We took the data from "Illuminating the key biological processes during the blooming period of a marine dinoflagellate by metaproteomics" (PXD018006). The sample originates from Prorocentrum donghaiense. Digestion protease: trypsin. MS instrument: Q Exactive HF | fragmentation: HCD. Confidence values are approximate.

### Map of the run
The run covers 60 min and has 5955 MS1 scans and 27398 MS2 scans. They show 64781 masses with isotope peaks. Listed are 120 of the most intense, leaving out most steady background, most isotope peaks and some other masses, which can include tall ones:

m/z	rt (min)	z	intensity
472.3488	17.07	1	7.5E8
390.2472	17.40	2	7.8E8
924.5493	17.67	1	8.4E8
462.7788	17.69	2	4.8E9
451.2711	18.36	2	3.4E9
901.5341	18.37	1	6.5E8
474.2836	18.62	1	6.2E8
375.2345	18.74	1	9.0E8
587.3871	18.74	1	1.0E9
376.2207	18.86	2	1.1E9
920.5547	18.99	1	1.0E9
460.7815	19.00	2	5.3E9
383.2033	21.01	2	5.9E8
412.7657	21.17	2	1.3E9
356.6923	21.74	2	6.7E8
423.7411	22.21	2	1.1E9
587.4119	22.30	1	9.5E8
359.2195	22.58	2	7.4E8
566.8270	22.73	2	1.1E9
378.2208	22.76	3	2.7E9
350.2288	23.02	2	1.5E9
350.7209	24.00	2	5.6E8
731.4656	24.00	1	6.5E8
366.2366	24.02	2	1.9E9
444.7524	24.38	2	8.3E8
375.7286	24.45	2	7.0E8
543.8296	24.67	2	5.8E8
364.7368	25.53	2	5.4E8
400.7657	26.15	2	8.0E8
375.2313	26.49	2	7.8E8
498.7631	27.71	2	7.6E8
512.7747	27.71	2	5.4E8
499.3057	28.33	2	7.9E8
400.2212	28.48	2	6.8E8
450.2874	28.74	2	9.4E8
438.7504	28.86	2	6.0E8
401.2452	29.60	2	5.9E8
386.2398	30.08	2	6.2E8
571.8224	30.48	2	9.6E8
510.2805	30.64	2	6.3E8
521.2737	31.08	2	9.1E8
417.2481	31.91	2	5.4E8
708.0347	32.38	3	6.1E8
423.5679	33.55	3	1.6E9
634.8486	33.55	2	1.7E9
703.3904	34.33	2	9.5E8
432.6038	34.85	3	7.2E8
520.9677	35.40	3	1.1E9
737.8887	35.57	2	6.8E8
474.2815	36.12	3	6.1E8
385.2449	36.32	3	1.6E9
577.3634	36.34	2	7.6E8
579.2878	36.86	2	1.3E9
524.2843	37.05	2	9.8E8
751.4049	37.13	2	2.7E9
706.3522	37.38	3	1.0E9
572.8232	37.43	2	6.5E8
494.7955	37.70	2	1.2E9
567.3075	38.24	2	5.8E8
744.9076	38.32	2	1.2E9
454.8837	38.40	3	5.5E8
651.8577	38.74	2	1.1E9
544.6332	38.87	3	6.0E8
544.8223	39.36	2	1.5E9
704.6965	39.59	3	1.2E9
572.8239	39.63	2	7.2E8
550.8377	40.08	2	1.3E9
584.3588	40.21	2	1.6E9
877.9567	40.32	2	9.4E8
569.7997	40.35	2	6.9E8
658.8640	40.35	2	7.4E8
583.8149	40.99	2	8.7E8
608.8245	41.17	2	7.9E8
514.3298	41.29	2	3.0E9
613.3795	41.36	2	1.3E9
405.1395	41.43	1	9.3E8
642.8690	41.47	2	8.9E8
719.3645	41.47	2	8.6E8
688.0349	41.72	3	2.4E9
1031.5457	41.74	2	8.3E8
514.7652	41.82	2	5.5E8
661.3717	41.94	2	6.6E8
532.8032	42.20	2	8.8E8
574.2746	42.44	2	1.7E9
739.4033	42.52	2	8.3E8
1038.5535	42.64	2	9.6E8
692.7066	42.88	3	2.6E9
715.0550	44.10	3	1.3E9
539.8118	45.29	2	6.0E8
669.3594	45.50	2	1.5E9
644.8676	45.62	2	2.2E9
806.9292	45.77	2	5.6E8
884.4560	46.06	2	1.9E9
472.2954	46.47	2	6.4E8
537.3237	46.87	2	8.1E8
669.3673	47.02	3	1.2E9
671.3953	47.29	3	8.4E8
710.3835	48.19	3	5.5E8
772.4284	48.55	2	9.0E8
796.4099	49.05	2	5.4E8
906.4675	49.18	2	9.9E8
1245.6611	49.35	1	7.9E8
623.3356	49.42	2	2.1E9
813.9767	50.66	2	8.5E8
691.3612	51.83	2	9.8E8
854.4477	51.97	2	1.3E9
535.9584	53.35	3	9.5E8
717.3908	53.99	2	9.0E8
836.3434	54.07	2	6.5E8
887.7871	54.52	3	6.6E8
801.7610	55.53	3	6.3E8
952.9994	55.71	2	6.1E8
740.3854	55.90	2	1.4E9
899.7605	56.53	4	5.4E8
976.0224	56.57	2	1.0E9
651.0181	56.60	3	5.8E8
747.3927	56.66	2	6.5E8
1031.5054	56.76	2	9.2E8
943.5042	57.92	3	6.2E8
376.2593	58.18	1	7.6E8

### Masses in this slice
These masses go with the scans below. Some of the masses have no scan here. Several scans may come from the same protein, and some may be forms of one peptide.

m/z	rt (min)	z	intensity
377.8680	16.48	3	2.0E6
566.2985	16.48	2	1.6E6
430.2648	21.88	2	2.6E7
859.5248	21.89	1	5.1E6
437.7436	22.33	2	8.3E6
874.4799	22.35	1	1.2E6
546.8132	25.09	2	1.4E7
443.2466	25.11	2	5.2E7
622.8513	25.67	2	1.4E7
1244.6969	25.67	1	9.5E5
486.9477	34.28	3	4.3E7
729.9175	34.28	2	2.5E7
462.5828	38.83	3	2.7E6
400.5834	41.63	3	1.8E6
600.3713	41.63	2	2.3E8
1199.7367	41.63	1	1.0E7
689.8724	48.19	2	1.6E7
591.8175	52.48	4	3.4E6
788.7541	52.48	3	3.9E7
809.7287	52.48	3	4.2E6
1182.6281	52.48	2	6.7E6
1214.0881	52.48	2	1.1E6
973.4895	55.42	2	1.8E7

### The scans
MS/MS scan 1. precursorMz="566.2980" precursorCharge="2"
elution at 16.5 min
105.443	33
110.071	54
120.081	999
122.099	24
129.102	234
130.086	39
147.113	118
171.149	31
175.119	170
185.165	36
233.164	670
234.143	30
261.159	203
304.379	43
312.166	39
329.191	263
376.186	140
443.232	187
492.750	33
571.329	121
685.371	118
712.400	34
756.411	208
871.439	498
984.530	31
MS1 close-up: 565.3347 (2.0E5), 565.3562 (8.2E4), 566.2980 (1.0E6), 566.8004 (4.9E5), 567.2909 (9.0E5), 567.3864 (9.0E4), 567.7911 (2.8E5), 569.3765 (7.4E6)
Fragment annotation: [(175.119, "y(1) +R"), (329.191, "y(3) +PG"), (443.232, "y(4) +N"), (571.329, "y(5) +K"), (685.371, "y(6) +N"), (756.411, "y(7) +A"), (871.439, "y(8) +D"), (984.530, "y(9) +L"), (261.159, "b(2) +FL"), (376.186, "b(3) +D"), (312.166, "y(3)-NH3"), (233.164, "a(2)"), (120.081, "immonium F")]
Likeliest peptide: FLDANKNPGR
How sure: 0.99
Protein: Isopropylmalate dehydrogenase-like domain-containing protein (PCOR1329_LOCUS38274, A0ABN9TE90, Prorocentrum cordatum)

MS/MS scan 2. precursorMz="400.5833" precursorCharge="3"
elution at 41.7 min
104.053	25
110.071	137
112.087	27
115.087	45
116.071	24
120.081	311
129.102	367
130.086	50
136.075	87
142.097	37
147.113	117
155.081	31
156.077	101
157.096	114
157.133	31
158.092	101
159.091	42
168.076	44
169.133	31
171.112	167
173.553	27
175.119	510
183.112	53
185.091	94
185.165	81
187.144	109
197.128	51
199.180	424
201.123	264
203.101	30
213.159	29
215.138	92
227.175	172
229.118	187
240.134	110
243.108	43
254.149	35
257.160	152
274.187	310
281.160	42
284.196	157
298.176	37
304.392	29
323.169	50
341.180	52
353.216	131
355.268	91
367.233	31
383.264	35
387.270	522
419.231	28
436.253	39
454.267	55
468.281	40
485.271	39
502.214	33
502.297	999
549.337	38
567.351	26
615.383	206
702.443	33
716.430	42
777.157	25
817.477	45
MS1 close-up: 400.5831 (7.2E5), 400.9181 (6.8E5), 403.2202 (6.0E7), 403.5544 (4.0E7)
Fragment annotation: [(175.119, "y(1) +R"), (274.187, "y(2) +V"), (387.270, "y(3) +I"), (502.297, "y(4) +D"), (615.383, "y(5) +L"), (716.430, "y(6) +T"), (817.477, "y(7) +T"), (227.175, "b(2) +II"), (284.196, "b(3) +G"), (383.264, "b(4) +V"), (158.092, "y(1)-NH3"), (257.160, "y(2)-NH3"), (485.271, "y(4)-NH3"), (567.351, "b(6)-H2O"), (199.180, "a(2)"), (355.268, "a(4)"), (129.102, "internal GV-CO"), (157.096, "internal GV"), (171.112, "internal IG"), (183.112, "internal VT-H2O"), (185.091, "internal TT-H2O"), (185.165, "internal IV-CO"), (187.144, "internal TL-CO"), (197.128, "internal TL-H2O"), (201.123, "internal VT"), (203.101, "internal TT"), (213.159, "internal IV"), (215.138, "internal TL"), (229.118, "internal LD"), (112.087, "immonium R-NH3")]
Likeliest peptide: IIGVTTLDIVR
How sure: 0.99
Protein: a variant or close relative of malate dehydrogenase (PCOR1329_LOCUS72542, A0ABN9X511, Prorocentrum cordatum)

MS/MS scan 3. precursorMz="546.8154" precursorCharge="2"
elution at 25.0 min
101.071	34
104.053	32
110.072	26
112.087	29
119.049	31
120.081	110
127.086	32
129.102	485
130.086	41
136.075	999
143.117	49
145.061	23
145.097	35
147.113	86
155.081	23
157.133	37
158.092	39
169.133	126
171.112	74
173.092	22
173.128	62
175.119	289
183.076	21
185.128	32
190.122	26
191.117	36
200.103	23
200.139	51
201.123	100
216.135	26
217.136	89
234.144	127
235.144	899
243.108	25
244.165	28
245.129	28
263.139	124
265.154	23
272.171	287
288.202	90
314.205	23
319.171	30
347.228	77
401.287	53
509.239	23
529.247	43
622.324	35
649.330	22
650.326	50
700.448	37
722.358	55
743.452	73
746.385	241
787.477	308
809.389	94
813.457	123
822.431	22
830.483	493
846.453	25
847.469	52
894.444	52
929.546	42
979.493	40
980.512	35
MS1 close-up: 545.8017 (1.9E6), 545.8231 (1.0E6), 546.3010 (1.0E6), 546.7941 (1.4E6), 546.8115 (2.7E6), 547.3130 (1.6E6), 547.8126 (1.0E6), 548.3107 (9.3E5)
Fragment annotation: [(175.119, "y(1) +R"), (288.202, "y(2) +L"), (401.287, "y(3) +I"), (743.452, "y(6) +GNK[+43.0058]"), (830.483, "y(7) +S"), (929.546, "y(8) +V"), (263.139, "b(2) +YV"), (158.092, "y(1)-NH3"), (813.457, "y(7)-NH3"), (245.129, "b(2)-H2O"), (235.144, "a(2)"), (145.061, "internal SG"), (112.087, "immonium R-NH3"), (136.075, "immonium Y")]
Likeliest peptide: YVSGNK[+43.0058]ILR
How sure: 0.90
Protein: Small ribosomal subunit protein uS15 N-terminal domain-containing protein (PCOR1329_LOCUS13444, A0ABN9QN87, Prorocentrum cordatum)

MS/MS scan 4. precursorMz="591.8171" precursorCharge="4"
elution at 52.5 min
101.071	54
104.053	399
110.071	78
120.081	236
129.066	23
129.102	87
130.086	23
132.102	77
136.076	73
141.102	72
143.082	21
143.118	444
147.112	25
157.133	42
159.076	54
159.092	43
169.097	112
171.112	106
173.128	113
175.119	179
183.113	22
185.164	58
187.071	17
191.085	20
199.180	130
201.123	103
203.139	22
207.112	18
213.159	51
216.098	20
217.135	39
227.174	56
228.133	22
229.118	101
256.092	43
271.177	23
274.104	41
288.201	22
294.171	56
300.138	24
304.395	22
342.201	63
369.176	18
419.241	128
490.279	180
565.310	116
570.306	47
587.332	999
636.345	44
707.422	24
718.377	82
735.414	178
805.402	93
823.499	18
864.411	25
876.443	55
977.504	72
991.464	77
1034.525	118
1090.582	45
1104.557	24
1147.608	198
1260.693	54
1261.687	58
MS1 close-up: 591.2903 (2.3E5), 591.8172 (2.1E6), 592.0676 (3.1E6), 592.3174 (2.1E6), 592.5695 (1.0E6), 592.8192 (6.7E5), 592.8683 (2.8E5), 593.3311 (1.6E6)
Fragment annotation: [(175.119, "y(1) +R"), (288.201, "y(2) +I"), (419.241, "y(3) +M"), (490.279, "y(4) +A"), (587.332, "y(5) +P"), (294.171, "y(5)(2+)"), (718.377, "y(6) +M"), (805.402, "y(7) +S"), (876.443, "y(8) +A"), (991.464, "y(9) +D"), (1104.557, "y(10) +I"), (171.112, "b(2) +GI"), (636.345, "b(6)"), (735.414, "b(7) +V"), (1034.525, "b(10) +PSD"), (1147.608, "b(11) +I"), (1260.693, "b(12) +I"), (271.177, "y(2)-NH3"), (570.306, "y(5)-NH3"), (369.176, "b(4)-NH3"), (143.118, "a(2)"), (707.422, "a(7)"), (141.102, "internal PA-CO"), (159.076, "internal AS"), (169.097, "internal PA"), (187.071, "internal DA"), (199.180, "internal II-CO"), (201.123, "internal DI-CO"), (216.098, "internal TN"), (227.174, "internal II"), (228.133, "internal NL"), (229.118, "internal DI"), (256.092, "internal DAS-H2O"), (274.104, "internal DAS"), (300.138, "internal MPA"), (342.201, "internal DII"), (104.053, "immonium M"), (110.071, "immonium H"), (1261.687, "b(12) iso1")]
Likeliest peptide: GITNLHVPSDIIIDASMPAMIR
How sure: 0.99
Protein: Isopropylmalate dehydrogenase-like domain-containing protein (PCOR1329_LOCUS38274, A0ABN9TE90, Prorocentrum cordatum)

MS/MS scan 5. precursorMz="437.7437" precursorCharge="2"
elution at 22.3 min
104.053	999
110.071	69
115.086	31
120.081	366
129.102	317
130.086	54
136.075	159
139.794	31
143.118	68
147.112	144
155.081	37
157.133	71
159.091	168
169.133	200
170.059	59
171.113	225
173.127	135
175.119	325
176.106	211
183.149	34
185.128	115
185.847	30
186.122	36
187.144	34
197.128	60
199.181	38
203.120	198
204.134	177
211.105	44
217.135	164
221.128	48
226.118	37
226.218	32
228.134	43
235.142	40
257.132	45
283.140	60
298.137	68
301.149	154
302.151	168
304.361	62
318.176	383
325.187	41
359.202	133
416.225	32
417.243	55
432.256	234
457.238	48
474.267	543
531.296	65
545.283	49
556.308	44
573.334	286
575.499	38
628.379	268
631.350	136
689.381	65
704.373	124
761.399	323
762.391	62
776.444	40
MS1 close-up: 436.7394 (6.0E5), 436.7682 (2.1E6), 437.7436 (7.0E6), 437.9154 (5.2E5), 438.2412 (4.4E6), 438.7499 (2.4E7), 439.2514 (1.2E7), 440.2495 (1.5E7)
Fragment annotation: [(147.112, "y(1) +K"), (204.134, "y(2) +G"), (318.176, "y(3) +N"), (417.243, "y(4) +V"), (474.267, "y(5) +G"), (573.334, "y(6) +V"), (704.373, "y(7) +M"), (761.399, "y(8) +G"), (171.113, "b(2) +LG"), (302.151, "b(3) +M"), (129.102, "y(1)-H2O"), (130.086, "y(1)-NH3"), (186.122, "y(2)-H2O"), (301.149, "y(3)-NH3"), (457.238, "y(5)-NH3"), (556.308, "y(6)-NH3"), (143.118, "a(2)"), (104.053, "immonium M")]
Likeliest peptide: LGMVGVNGK
How sure: 0.99
Protein: Small ribosomal subunit protein uS15 N-terminal domain-containing protein (PCOR1329_LOCUS13444, A0ABN9QN87, Prorocentrum cordatum)

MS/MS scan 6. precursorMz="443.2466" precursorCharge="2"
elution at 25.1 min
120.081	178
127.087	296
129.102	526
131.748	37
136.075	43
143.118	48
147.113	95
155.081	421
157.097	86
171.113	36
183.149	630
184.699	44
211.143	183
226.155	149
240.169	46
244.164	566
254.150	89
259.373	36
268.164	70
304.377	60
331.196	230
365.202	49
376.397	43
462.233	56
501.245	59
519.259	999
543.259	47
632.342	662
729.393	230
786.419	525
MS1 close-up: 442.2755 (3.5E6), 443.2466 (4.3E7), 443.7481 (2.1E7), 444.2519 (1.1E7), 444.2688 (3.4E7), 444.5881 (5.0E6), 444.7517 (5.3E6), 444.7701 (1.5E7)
Fragment annotation: [(147.113, "y(1) +K"), (244.164, "y(2) +P"), (331.196, "y(3) +S"), (462.233, "y(4) +M"), (519.259, "y(5) +G"), (632.342, "y(6) +L"), (729.393, "y(7) +P"), (365.202, "y(7)(2+)"), (786.419, "y(8) +G"), (157.097, "b(2) +VG"), (254.150, "b(3) +P"), (501.245, "y(5)-H2O"), (129.102, "a(2)"), (226.155, "a(3)"), (127.087, "internal GP-CO"), (143.118, "internal LG-CO"), (155.081, "internal GP"), (171.113, "internal LG"), (183.149, "internal PL-CO"), (211.143, "internal PL"), (268.164, "internal GPL")]
Likeliest peptide: VGPLGMSPK
How sure: 0.70
Other possibilities: VGPLGM[+15.9949]APK (prob. 0.25)
The evidence is split between these peptides.
Protein: 60S ribosomal protein L12 (PCOR1329_LOCUS60726, A0ABN9VVN1, Prorocentrum cordatum), if the peptide is right

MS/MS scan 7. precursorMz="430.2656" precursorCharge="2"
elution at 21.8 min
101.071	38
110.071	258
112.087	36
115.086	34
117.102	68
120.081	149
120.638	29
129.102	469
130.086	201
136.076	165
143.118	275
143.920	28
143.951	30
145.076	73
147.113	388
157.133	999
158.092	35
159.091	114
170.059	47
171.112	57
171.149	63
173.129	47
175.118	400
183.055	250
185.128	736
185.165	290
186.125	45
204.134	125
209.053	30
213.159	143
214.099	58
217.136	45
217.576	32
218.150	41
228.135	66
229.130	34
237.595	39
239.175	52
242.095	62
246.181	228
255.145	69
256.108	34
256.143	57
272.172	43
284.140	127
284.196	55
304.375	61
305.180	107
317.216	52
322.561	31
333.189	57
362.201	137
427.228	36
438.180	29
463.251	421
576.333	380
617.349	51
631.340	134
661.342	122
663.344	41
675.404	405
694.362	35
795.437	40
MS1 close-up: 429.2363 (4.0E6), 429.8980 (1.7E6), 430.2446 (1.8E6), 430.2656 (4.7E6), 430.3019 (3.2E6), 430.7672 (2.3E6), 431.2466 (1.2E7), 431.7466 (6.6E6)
Fragment annotation: [(147.113, "y(1) +K"), (204.134, "y(2) +G"), (305.180, "y(3) +T"), (362.201, "y(4) +G"), (463.251, "y(5) +T"), (576.333, "y(6) +I"), (675.404, "y(7) +V"), (185.128, "b(2) +AL"), (284.196, "b(3) +V"), (129.102, "y(1)-H2O"), (130.086, "y(1)-NH3"), (186.125, "y(2)-H2O"), (157.133, "a(2)"), (185.165, "internal LV-CO"), (213.159, "internal LV")]
Likeliest peptide: ALVITGTGK
How sure: 0.98
Protein: Enoyl-CoA hydratase/isomerase family protein (PCOR1329_LOCUS13205, A0ABN9QUC8, Prorocentrum cordatum)

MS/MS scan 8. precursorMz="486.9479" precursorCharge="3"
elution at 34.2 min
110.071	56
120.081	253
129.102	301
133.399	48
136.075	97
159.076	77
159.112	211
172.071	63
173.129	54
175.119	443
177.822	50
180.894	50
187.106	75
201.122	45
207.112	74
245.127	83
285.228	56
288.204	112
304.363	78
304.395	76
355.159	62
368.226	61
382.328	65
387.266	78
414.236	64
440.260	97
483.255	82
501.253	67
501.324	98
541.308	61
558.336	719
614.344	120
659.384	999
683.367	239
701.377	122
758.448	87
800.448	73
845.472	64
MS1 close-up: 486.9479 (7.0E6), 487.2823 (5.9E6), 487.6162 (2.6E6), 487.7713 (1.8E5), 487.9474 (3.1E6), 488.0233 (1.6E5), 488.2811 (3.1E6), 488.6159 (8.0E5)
Fragment annotation: [(175.119, "y(1) +R"), (288.204, "y(2) +L"), (387.266, "y(3) +V"), (501.324, "y(4) +N"), (558.336, "y(5) +G"), (659.384, "y(6) +T"), (758.448, "y(7) +V"), (845.472, "y(8) +S"), (414.236, "b(4)"), (614.344, "b(6) +SI"), (701.377, "b(7) +S"), (800.448, "b(8) +V"), (541.308, "y(5)-NH3"), (483.255, "b(5)-H2O"), (683.367, "b(7)-H2O"), (159.076, "internal TG"), (159.112, "internal SV-CO"), (172.071, "internal GN"), (173.129, "internal SI-CO"), (187.106, "internal SV"), (201.122, "internal SI")]
Likeliest peptide: KGLDSISVTGNVLR
How sure: 0.99
Protein: Isopropylmalate dehydrogenase-like domain-containing protein (PCOR1329_LOCUS38274, A0ABN9TE90, Prorocentrum cordatum)

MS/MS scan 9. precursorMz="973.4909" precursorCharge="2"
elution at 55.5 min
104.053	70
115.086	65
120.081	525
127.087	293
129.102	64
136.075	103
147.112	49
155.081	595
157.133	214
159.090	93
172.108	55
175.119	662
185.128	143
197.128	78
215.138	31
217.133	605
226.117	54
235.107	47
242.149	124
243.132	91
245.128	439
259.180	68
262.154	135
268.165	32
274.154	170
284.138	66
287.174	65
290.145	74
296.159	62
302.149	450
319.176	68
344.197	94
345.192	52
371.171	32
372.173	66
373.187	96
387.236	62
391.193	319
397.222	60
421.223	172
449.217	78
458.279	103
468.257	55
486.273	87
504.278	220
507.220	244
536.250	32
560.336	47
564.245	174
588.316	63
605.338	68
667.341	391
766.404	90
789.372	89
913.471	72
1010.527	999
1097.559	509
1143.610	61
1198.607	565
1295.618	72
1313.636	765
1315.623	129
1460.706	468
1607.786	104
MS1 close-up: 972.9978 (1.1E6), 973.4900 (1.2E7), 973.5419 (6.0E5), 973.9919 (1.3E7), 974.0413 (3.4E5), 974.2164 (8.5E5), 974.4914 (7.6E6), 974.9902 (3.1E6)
Fragment annotation: [(175.119, "y(1) +R"), (290.145, "y(2) +D"), (391.193, "y(3) +T"), (504.278, "y(4) +I"), (667.341, "y(5) +Y"), (766.404, "y(6) +V"), (913.471, "y(7) +F"), (1010.527, "y(8) +P"), (1097.559, "y(9) +S"), (1198.607, "y(10) +T"), (1313.636, "y(11) +D"), (1460.706, "y(12) +F"), (1607.786, "y(13) +F"), (185.128, "b(2) +AL"), (242.149, "b(3) +G"), (486.273, "b(5) +PF"), (373.187, "y(3)-H2O"), (1295.618, "y(11)-H2O"), (468.257, "b(5)-H2O"), (157.133, "a(2)"), (458.279, "a(5)"), (127.087, "internal GP-CO"), (155.081, "internal GP"), (197.128, "internal IT-H2O"), (215.138, "internal IT"), (217.133, "internal PF-CO"), (245.128, "internal PF"), (268.165, "internal LGP"), (302.149, "internal GPF"), (344.197, "internal PFV"), (449.217, "internal GPFF"), (507.220, "internal PFFD"), (120.081, "immonium F"), (136.075, "immonium Y")]
Likeliest peptide: ALGPFFDTSPFVYITDR
How sure: 0.99
Protein: ABC transporter domain-containing protein (PCOR1329_LOCUS52772, A0ABN9UY55, Prorocentrum cordatum)

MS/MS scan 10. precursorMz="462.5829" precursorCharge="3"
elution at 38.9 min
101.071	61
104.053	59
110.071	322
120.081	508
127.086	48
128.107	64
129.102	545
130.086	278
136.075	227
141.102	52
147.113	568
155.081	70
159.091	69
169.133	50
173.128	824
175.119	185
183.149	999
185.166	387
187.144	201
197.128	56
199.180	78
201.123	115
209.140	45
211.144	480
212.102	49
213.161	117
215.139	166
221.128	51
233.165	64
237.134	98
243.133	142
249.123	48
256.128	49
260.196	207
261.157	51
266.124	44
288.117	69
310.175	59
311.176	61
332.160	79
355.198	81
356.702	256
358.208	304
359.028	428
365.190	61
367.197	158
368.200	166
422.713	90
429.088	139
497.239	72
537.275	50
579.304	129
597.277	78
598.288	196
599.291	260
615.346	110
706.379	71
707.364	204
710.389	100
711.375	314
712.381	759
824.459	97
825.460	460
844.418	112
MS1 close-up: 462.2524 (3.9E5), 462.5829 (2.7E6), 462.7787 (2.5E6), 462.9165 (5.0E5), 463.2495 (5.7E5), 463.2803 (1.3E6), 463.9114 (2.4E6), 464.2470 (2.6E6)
Fragment annotation: [(175.119, "y(1) +R"), (579.304, "y(4) +AFW"), (707.364, "y(5) +Q"), (844.418, "y(6) +H"), (422.713, "y(6)(2+)"), (201.123, "b(2) +SI"), (173.128, "a(2)"), (365.190, "internal VHQ"), (101.071, "immonium Q"), (110.071, "immonium H"), (120.081, "immonium F"), (159.091, "immonium W")]
Likeliest peptide: SILEVHQAFWR
How sure: 0.70
Other possibilities: something else (prob. 0.30)
Protein: RZ-type domain-containing protein (PCOR1329_LOCUS8277, A0ABN9Q6G1, Prorocentrum cordatum), if the peptide is right

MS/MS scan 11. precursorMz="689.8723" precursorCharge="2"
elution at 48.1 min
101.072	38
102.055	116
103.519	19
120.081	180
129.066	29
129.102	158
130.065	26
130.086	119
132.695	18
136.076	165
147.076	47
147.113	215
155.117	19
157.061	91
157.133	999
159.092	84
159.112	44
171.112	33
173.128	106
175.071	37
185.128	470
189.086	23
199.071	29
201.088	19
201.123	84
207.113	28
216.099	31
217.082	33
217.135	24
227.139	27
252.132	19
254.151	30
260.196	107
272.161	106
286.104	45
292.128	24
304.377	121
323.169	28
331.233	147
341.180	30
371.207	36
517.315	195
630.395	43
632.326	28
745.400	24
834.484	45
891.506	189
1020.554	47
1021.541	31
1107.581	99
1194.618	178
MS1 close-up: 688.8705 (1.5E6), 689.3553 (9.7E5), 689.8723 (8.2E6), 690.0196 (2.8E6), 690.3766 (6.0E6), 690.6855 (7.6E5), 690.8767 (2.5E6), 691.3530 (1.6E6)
Fragment annotation: [(147.113, "y(1) +K"), (260.196, "y(2) +L"), (331.233, "y(3) +A"), (517.315, "y(4) +W"), (630.395, "y(5) +I"), (834.484, "y(7) +GF"), (891.506, "y(8) +G"), (1020.554, "y(9) +E"), (1107.581, "y(10) +S"), (1194.618, "y(11) +S"), (185.128, "b(2) +AL"), (272.161, "b(3) +S"), (129.102, "y(1)-H2O"), (130.086, "y(1)-NH3"), (254.151, "b(3)-H2O"), (341.180, "b(4)-H2O"), (157.133, "a(2)"), (147.076, "internal SS-CO"), (157.061, "internal SS-H2O"), (173.128, "internal LS-CO"), (175.071, "internal SS"), (189.086, "internal SE-CO"), (199.071, "internal SE-H2O"), (201.123, "internal LS"), (217.082, "internal SE"), (371.207, "internal IWA"), (102.055, "immonium E"), (120.081, "immonium F"), (159.092, "immonium W")]
Likeliest peptide: ALSSEGGFIWALK
How sure: 0.99
Protein: Isopropylmalate dehydrogenase-like domain-containing protein (PCOR1329_LOCUS38274, A0ABN9TE90, Prorocentrum cordatum)

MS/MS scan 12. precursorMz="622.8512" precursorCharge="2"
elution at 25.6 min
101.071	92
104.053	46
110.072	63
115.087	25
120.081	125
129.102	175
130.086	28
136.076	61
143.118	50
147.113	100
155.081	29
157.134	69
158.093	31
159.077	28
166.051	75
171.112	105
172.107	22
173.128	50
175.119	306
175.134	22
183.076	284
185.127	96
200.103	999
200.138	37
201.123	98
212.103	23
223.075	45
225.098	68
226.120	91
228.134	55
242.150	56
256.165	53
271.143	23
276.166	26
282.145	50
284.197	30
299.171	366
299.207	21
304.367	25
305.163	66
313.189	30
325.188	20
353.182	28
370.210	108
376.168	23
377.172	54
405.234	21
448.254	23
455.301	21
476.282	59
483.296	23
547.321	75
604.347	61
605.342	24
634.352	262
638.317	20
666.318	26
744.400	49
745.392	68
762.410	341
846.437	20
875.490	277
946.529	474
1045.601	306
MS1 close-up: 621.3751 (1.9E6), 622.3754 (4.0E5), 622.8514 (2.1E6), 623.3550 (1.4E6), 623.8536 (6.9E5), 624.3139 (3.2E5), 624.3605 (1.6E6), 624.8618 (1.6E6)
Fragment annotation: [(175.119, "y(1) +R"), (276.166, "y(2) +T"), (476.282, "y(4) +SL"), (547.321, "y(5) +A"), (634.352, "y(6) +S"), (762.410, "y(7) +Q"), (875.490, "y(8) +L"), (946.529, "y(9) +A"), (1045.601, "y(10) +V"), (200.103, "b(2) +AQ"), (299.171, "b(3) +V"), (370.210, "b(4) +A"), (483.296, "b(5) +L"), (158.093, "y(1)-NH3"), (744.400, "y(7)-H2O"), (745.392, "y(7)-NH3"), (183.076, "b(2)-NH3"), (282.145, "b(3)-NH3"), (353.182, "b(4)-NH3"), (172.107, "a(2)"), (143.118, "internal VA-CO"), (157.134, "internal AL-CO"), (159.077, "internal SA"), (171.112, "internal VA"), (173.128, "internal SL-CO"), (185.127, "internal AL"), (200.138, "internal QV-CO"), (201.123, "internal SL"), (228.134, "internal QV"), (242.150, "internal LQ"), (284.197, "internal VAL"), (313.189, "internal ALQ"), (101.071, "immonium Q")]
Likeliest peptide: AQVALQSASLTR
How sure: 0.99
Protein: Uncharacterized protein (PCOR1329_LOCUS60932, A0ABN9VT98, Prorocentrum cordatum)

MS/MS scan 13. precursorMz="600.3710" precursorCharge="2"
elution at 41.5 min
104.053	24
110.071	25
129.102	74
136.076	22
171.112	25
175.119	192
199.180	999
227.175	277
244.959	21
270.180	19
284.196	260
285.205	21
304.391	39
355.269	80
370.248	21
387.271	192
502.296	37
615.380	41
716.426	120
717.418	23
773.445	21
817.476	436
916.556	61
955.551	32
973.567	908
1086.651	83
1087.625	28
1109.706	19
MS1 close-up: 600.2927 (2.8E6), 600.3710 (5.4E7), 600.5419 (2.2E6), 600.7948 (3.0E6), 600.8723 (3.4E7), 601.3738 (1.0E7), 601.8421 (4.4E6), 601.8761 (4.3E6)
Same neutral mass as scan 2, at another charge and at about the same time. Recurring here: that scan's b(2), b(3), y(1), y(3), y(4), y(5), y(6) and y(7).
Fragment annotation: [(175.119, "y(1) +R"), (387.271, "y(3) +IV"), (502.296, "y(4) +D"), (615.380, "y(5) +L"), (716.426, "y(6) +T"), (817.476, "y(7) +T"), (973.567, "y(9) +GV"), (1086.651, "y(10) +I"), (227.175, "b(2) +II"), (284.196, "b(3) +G"), (370.248, "y(3)-NH3"), (955.551, "y(9)-H2O"), (199.180, "a(2)"), (171.112, "internal IG"), (270.180, "internal IGV")]
Likeliest peptide: IIGVTTLDIVR
How sure: 0.99
Protein: a variant or close relative of malate dehydrogenase (PCOR1329_LOCUS72542, A0ABN9X511, Prorocentrum cordatum)

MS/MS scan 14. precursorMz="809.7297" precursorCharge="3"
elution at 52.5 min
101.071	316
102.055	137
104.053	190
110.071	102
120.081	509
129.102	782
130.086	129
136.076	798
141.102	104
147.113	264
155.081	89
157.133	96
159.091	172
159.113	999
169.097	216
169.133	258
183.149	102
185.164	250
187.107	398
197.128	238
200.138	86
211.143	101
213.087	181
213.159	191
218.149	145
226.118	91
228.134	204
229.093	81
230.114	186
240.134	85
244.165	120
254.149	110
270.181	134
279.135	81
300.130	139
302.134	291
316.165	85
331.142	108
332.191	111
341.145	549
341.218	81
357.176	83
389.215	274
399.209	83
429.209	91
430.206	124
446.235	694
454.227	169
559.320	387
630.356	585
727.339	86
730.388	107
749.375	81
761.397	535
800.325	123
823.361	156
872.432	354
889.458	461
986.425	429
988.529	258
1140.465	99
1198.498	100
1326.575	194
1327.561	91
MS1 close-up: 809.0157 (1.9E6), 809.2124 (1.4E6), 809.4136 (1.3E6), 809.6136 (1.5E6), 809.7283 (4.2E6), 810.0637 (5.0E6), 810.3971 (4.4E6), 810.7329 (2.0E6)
Fragment annotation: [(147.113, "y(1) +K"), (218.149, "y(2) +A"), (332.191, "y(3) +N"), (389.215, "y(4) +G"), (446.235, "y(5) +G"), (559.320, "y(6) +I"), (630.356, "y(7) +A"), (761.397, "y(8) +M"), (889.458, "y(9) +Q"), (988.529, "y(10) +V"), (187.107, "b(2) +SV"), (302.134, "b(3) +D"), (823.361, "b(7)"), (986.425, "b(8) +Y"), (1198.498, "b(10) +PD"), (1326.575, "b(11) +Q"), (129.102, "y(1)-H2O"), (130.086, "y(1)-NH3"), (200.138, "y(2)-H2O"), (429.209, "y(5)-NH3"), (872.432, "y(9)-NH3"), (169.097, "b(2)-H2O"), (159.113, "a(2)"), (185.164, "internal LV-CO"), (213.087, "internal PD"), (213.159, "internal LV"), (228.134, "internal VQ"), (229.093, "internal GGN"), (300.130, "internal GGNA"), (331.142, "internal QMA"), (341.145, "internal PDQ"), (341.218, "internal QLV"), (357.176, "internal DQL"), (454.227, "internal PDQL"), (101.071, "immonium Q"), (104.053, "immonium M"), (120.081, "immonium F"), (136.076, "immonium Y")]
Likeliest peptide: SVDMDKFYPDQLVQMAIGGNAK
How sure: 0.99
Protein: Arf-GAP domain-containing protein (PCOR1329_LOCUS72516, A0ABN9X191, Prorocentrum cordatum)

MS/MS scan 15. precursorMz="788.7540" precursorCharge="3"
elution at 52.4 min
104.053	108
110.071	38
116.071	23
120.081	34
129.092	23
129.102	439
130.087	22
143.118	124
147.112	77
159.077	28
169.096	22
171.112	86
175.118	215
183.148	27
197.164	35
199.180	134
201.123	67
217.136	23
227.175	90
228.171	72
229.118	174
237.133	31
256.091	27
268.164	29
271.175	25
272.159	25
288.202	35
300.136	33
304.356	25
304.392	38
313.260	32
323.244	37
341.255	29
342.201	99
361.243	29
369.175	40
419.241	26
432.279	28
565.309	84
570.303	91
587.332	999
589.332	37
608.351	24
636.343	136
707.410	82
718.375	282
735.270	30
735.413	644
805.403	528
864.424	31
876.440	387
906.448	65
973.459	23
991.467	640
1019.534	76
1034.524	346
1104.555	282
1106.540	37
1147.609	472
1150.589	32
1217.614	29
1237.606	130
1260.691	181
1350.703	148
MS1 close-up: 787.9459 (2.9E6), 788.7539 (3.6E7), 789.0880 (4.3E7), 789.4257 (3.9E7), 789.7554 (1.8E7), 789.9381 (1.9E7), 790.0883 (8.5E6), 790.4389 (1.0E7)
The same neutral mass as scan 4, in a different charge state and at about the same time. Shared peaks include that scan's y(2), y(3), y(5), y(6), y(7), y(8), y(9) and y(10).
Fragment annotation: [(175.118, "y(1) +R"), (288.202, "y(2) +I"), (419.241, "y(3) +M"), (587.332, "y(5) +PA"), (718.375, "y(6) +M"), (805.403, "y(7) +S"), (876.440, "y(8) +A"), (991.467, "y(9) +D"), (1104.555, "y(10) +I"), (171.112, "b(2) +GI"), (272.159, "b(3) +T"), (636.343, "b(6) +NLH"), (735.413, "b(7) +V"), (1034.524, "b(10) +PSD"), (1147.609, "b(11) +I"), (1260.691, "b(12) +I"), (271.175, "y(2)-NH3"), (237.133, "y(4)-NH3(2+)"), (570.303, "y(5)-NH3"), (973.459, "y(9)-H2O"), (369.175, "b(4)-NH3"), (565.309, "b(11)-H2O(2+)"), (143.118, "a(2)"), (608.351, "a(6)"), (159.077, "internal AS"), (169.096, "internal PA"), (199.180, "internal II-CO"), (201.123, "internal DI-CO"), (227.175, "internal II"), (229.118, "internal DI"), (300.136, "internal MPA"), (342.201, "internal DII"), (104.053, "immonium M"), (110.071, "immonium H")]
Likeliest peptide: GITNLHVPSDIIIDASMPAMIR
How sure: 0.99
Protein: Isopropylmalate dehydrogenase-like domain-containing protein (PCOR1329_LOCUS38274, A0ABN9TE90, Prorocentrum cordatum)

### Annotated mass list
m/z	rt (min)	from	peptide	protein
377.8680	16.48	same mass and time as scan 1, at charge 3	FLDANKNPGR	Isopropylmalate dehydrogenase-like domain-containing protein (A0ABN9TE90)
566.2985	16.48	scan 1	FLDANKNPGR	Isopropylmalate dehydrogenase-like domain-containing protein (A0ABN9TE90)
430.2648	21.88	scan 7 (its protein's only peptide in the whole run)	ALVITGTGK	Enoyl-CoA hydratase/isomerase family protein (A0ABN9QUC8) (rests on one peptide)
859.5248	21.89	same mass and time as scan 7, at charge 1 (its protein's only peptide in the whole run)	ALVITGTGK	Enoyl-CoA hydratase/isomerase family protein (A0ABN9QUC8) (rests on one peptide)
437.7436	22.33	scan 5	LGMVGVNGK	Small ribosomal subunit protein uS15 N-terminal domain-containing protein (A0ABN9QN87)
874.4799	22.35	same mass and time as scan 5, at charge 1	LGMVGVNGK	Small ribosomal subunit protein uS15 N-terminal domain-containing protein (A0ABN9QN87)
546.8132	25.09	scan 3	YVSGNK[+43.0058]ILR	Small ribosomal subunit protein uS15 N-terminal domain-containing protein (A0ABN9QN87)
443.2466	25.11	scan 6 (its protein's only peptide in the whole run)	VGPLGMSPK (uncertain)	60S ribosomal protein L12 (A0ABN9VVN1), if the peptide is right (rests on one peptide)
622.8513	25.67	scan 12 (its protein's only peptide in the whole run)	AQVALQSASLTR	Uncharacterized protein (A0ABN9VT98) (rests on one peptide)
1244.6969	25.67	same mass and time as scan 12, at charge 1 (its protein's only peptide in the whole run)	AQVALQSASLTR	Uncharacterized protein (A0ABN9VT98) (rests on one peptide)
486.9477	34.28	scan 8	KGLDSISVTGNVLR	Isopropylmalate dehydrogenase-like domain-containing protein (A0ABN9TE90)
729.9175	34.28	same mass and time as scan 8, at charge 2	KGLDSISVTGNVLR	Isopropylmalate dehydrogenase-like domain-containing protein (A0ABN9TE90)
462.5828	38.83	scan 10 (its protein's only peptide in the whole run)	SILEVHQAFWR (uncertain)	RZ-type domain-containing protein (A0ABN9Q6G1), if the peptide is right (rests on one peptide)
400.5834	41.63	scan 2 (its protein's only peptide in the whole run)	IIGVTTLDIVR	a variant or close relative of malate dehydrogenase (A0ABN9X511) (rests on one peptide)
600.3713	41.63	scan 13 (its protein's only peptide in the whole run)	IIGVTTLDIVR	a variant or close relative of malate dehydrogenase (A0ABN9X511) (rests on one peptide)
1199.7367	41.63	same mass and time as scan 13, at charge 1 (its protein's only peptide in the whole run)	IIGVTTLDIVR	a variant or close relative of malate dehydrogenase (A0ABN9X511) (rests on one peptide)
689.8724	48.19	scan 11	ALSSEGGFIWALK	Isopropylmalate dehydrogenase-like domain-containing protein (A0ABN9TE90)
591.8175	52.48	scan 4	GITNLHVPSDIIIDASMPAMIR	Isopropylmalate dehydrogenase-like domain-containing protein (A0ABN9TE90)
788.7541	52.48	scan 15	GITNLHVPSDIIIDASMPAMIR	Isopropylmalate dehydrogenase-like domain-containing protein (A0ABN9TE90)
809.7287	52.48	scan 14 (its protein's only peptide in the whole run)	SVDMDKFYPDQLVQMAIGGNAK	Arf-GAP domain-containing protein (A0ABN9X191) (rests on one peptide)
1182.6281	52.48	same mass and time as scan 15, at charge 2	GITNLHVPSDIIIDASMPAMIR	Isopropylmalate dehydrogenase-like domain-containing protein (A0ABN9TE90)
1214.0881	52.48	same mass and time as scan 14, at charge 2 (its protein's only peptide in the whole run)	SVDMDKFYPDQLVQMAIGGNAK	Arf-GAP domain-containing protein (A0ABN9X191) (rests on one peptide)
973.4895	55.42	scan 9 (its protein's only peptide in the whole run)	ALGPFFDTSPFVYITDR	ABC transporter domain-containing protein (A0ABN9UY55) (rests on one peptide)

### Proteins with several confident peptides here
- Scans 1, 4, 8, 11 and 15: 4 peptides of Isopropylmalate dehydrogenase-like domain-containing protein (PCOR1329_LOCUS38274, A0ABN9TE90, Prorocentrum cordatum). These scans cover residues 195-207, 679-700, 877-890 and 983-992 of its 1047 residues.
- Scans 3 and 5: 2 peptides of Small ribosomal subunit protein uS15 N-terminal domain-containing protein (PCOR1329_LOCUS13444, A0ABN9QN87, Prorocentrum cordatum). These scans cover residues 65-73 and 1574-1582 of its 1753 residues.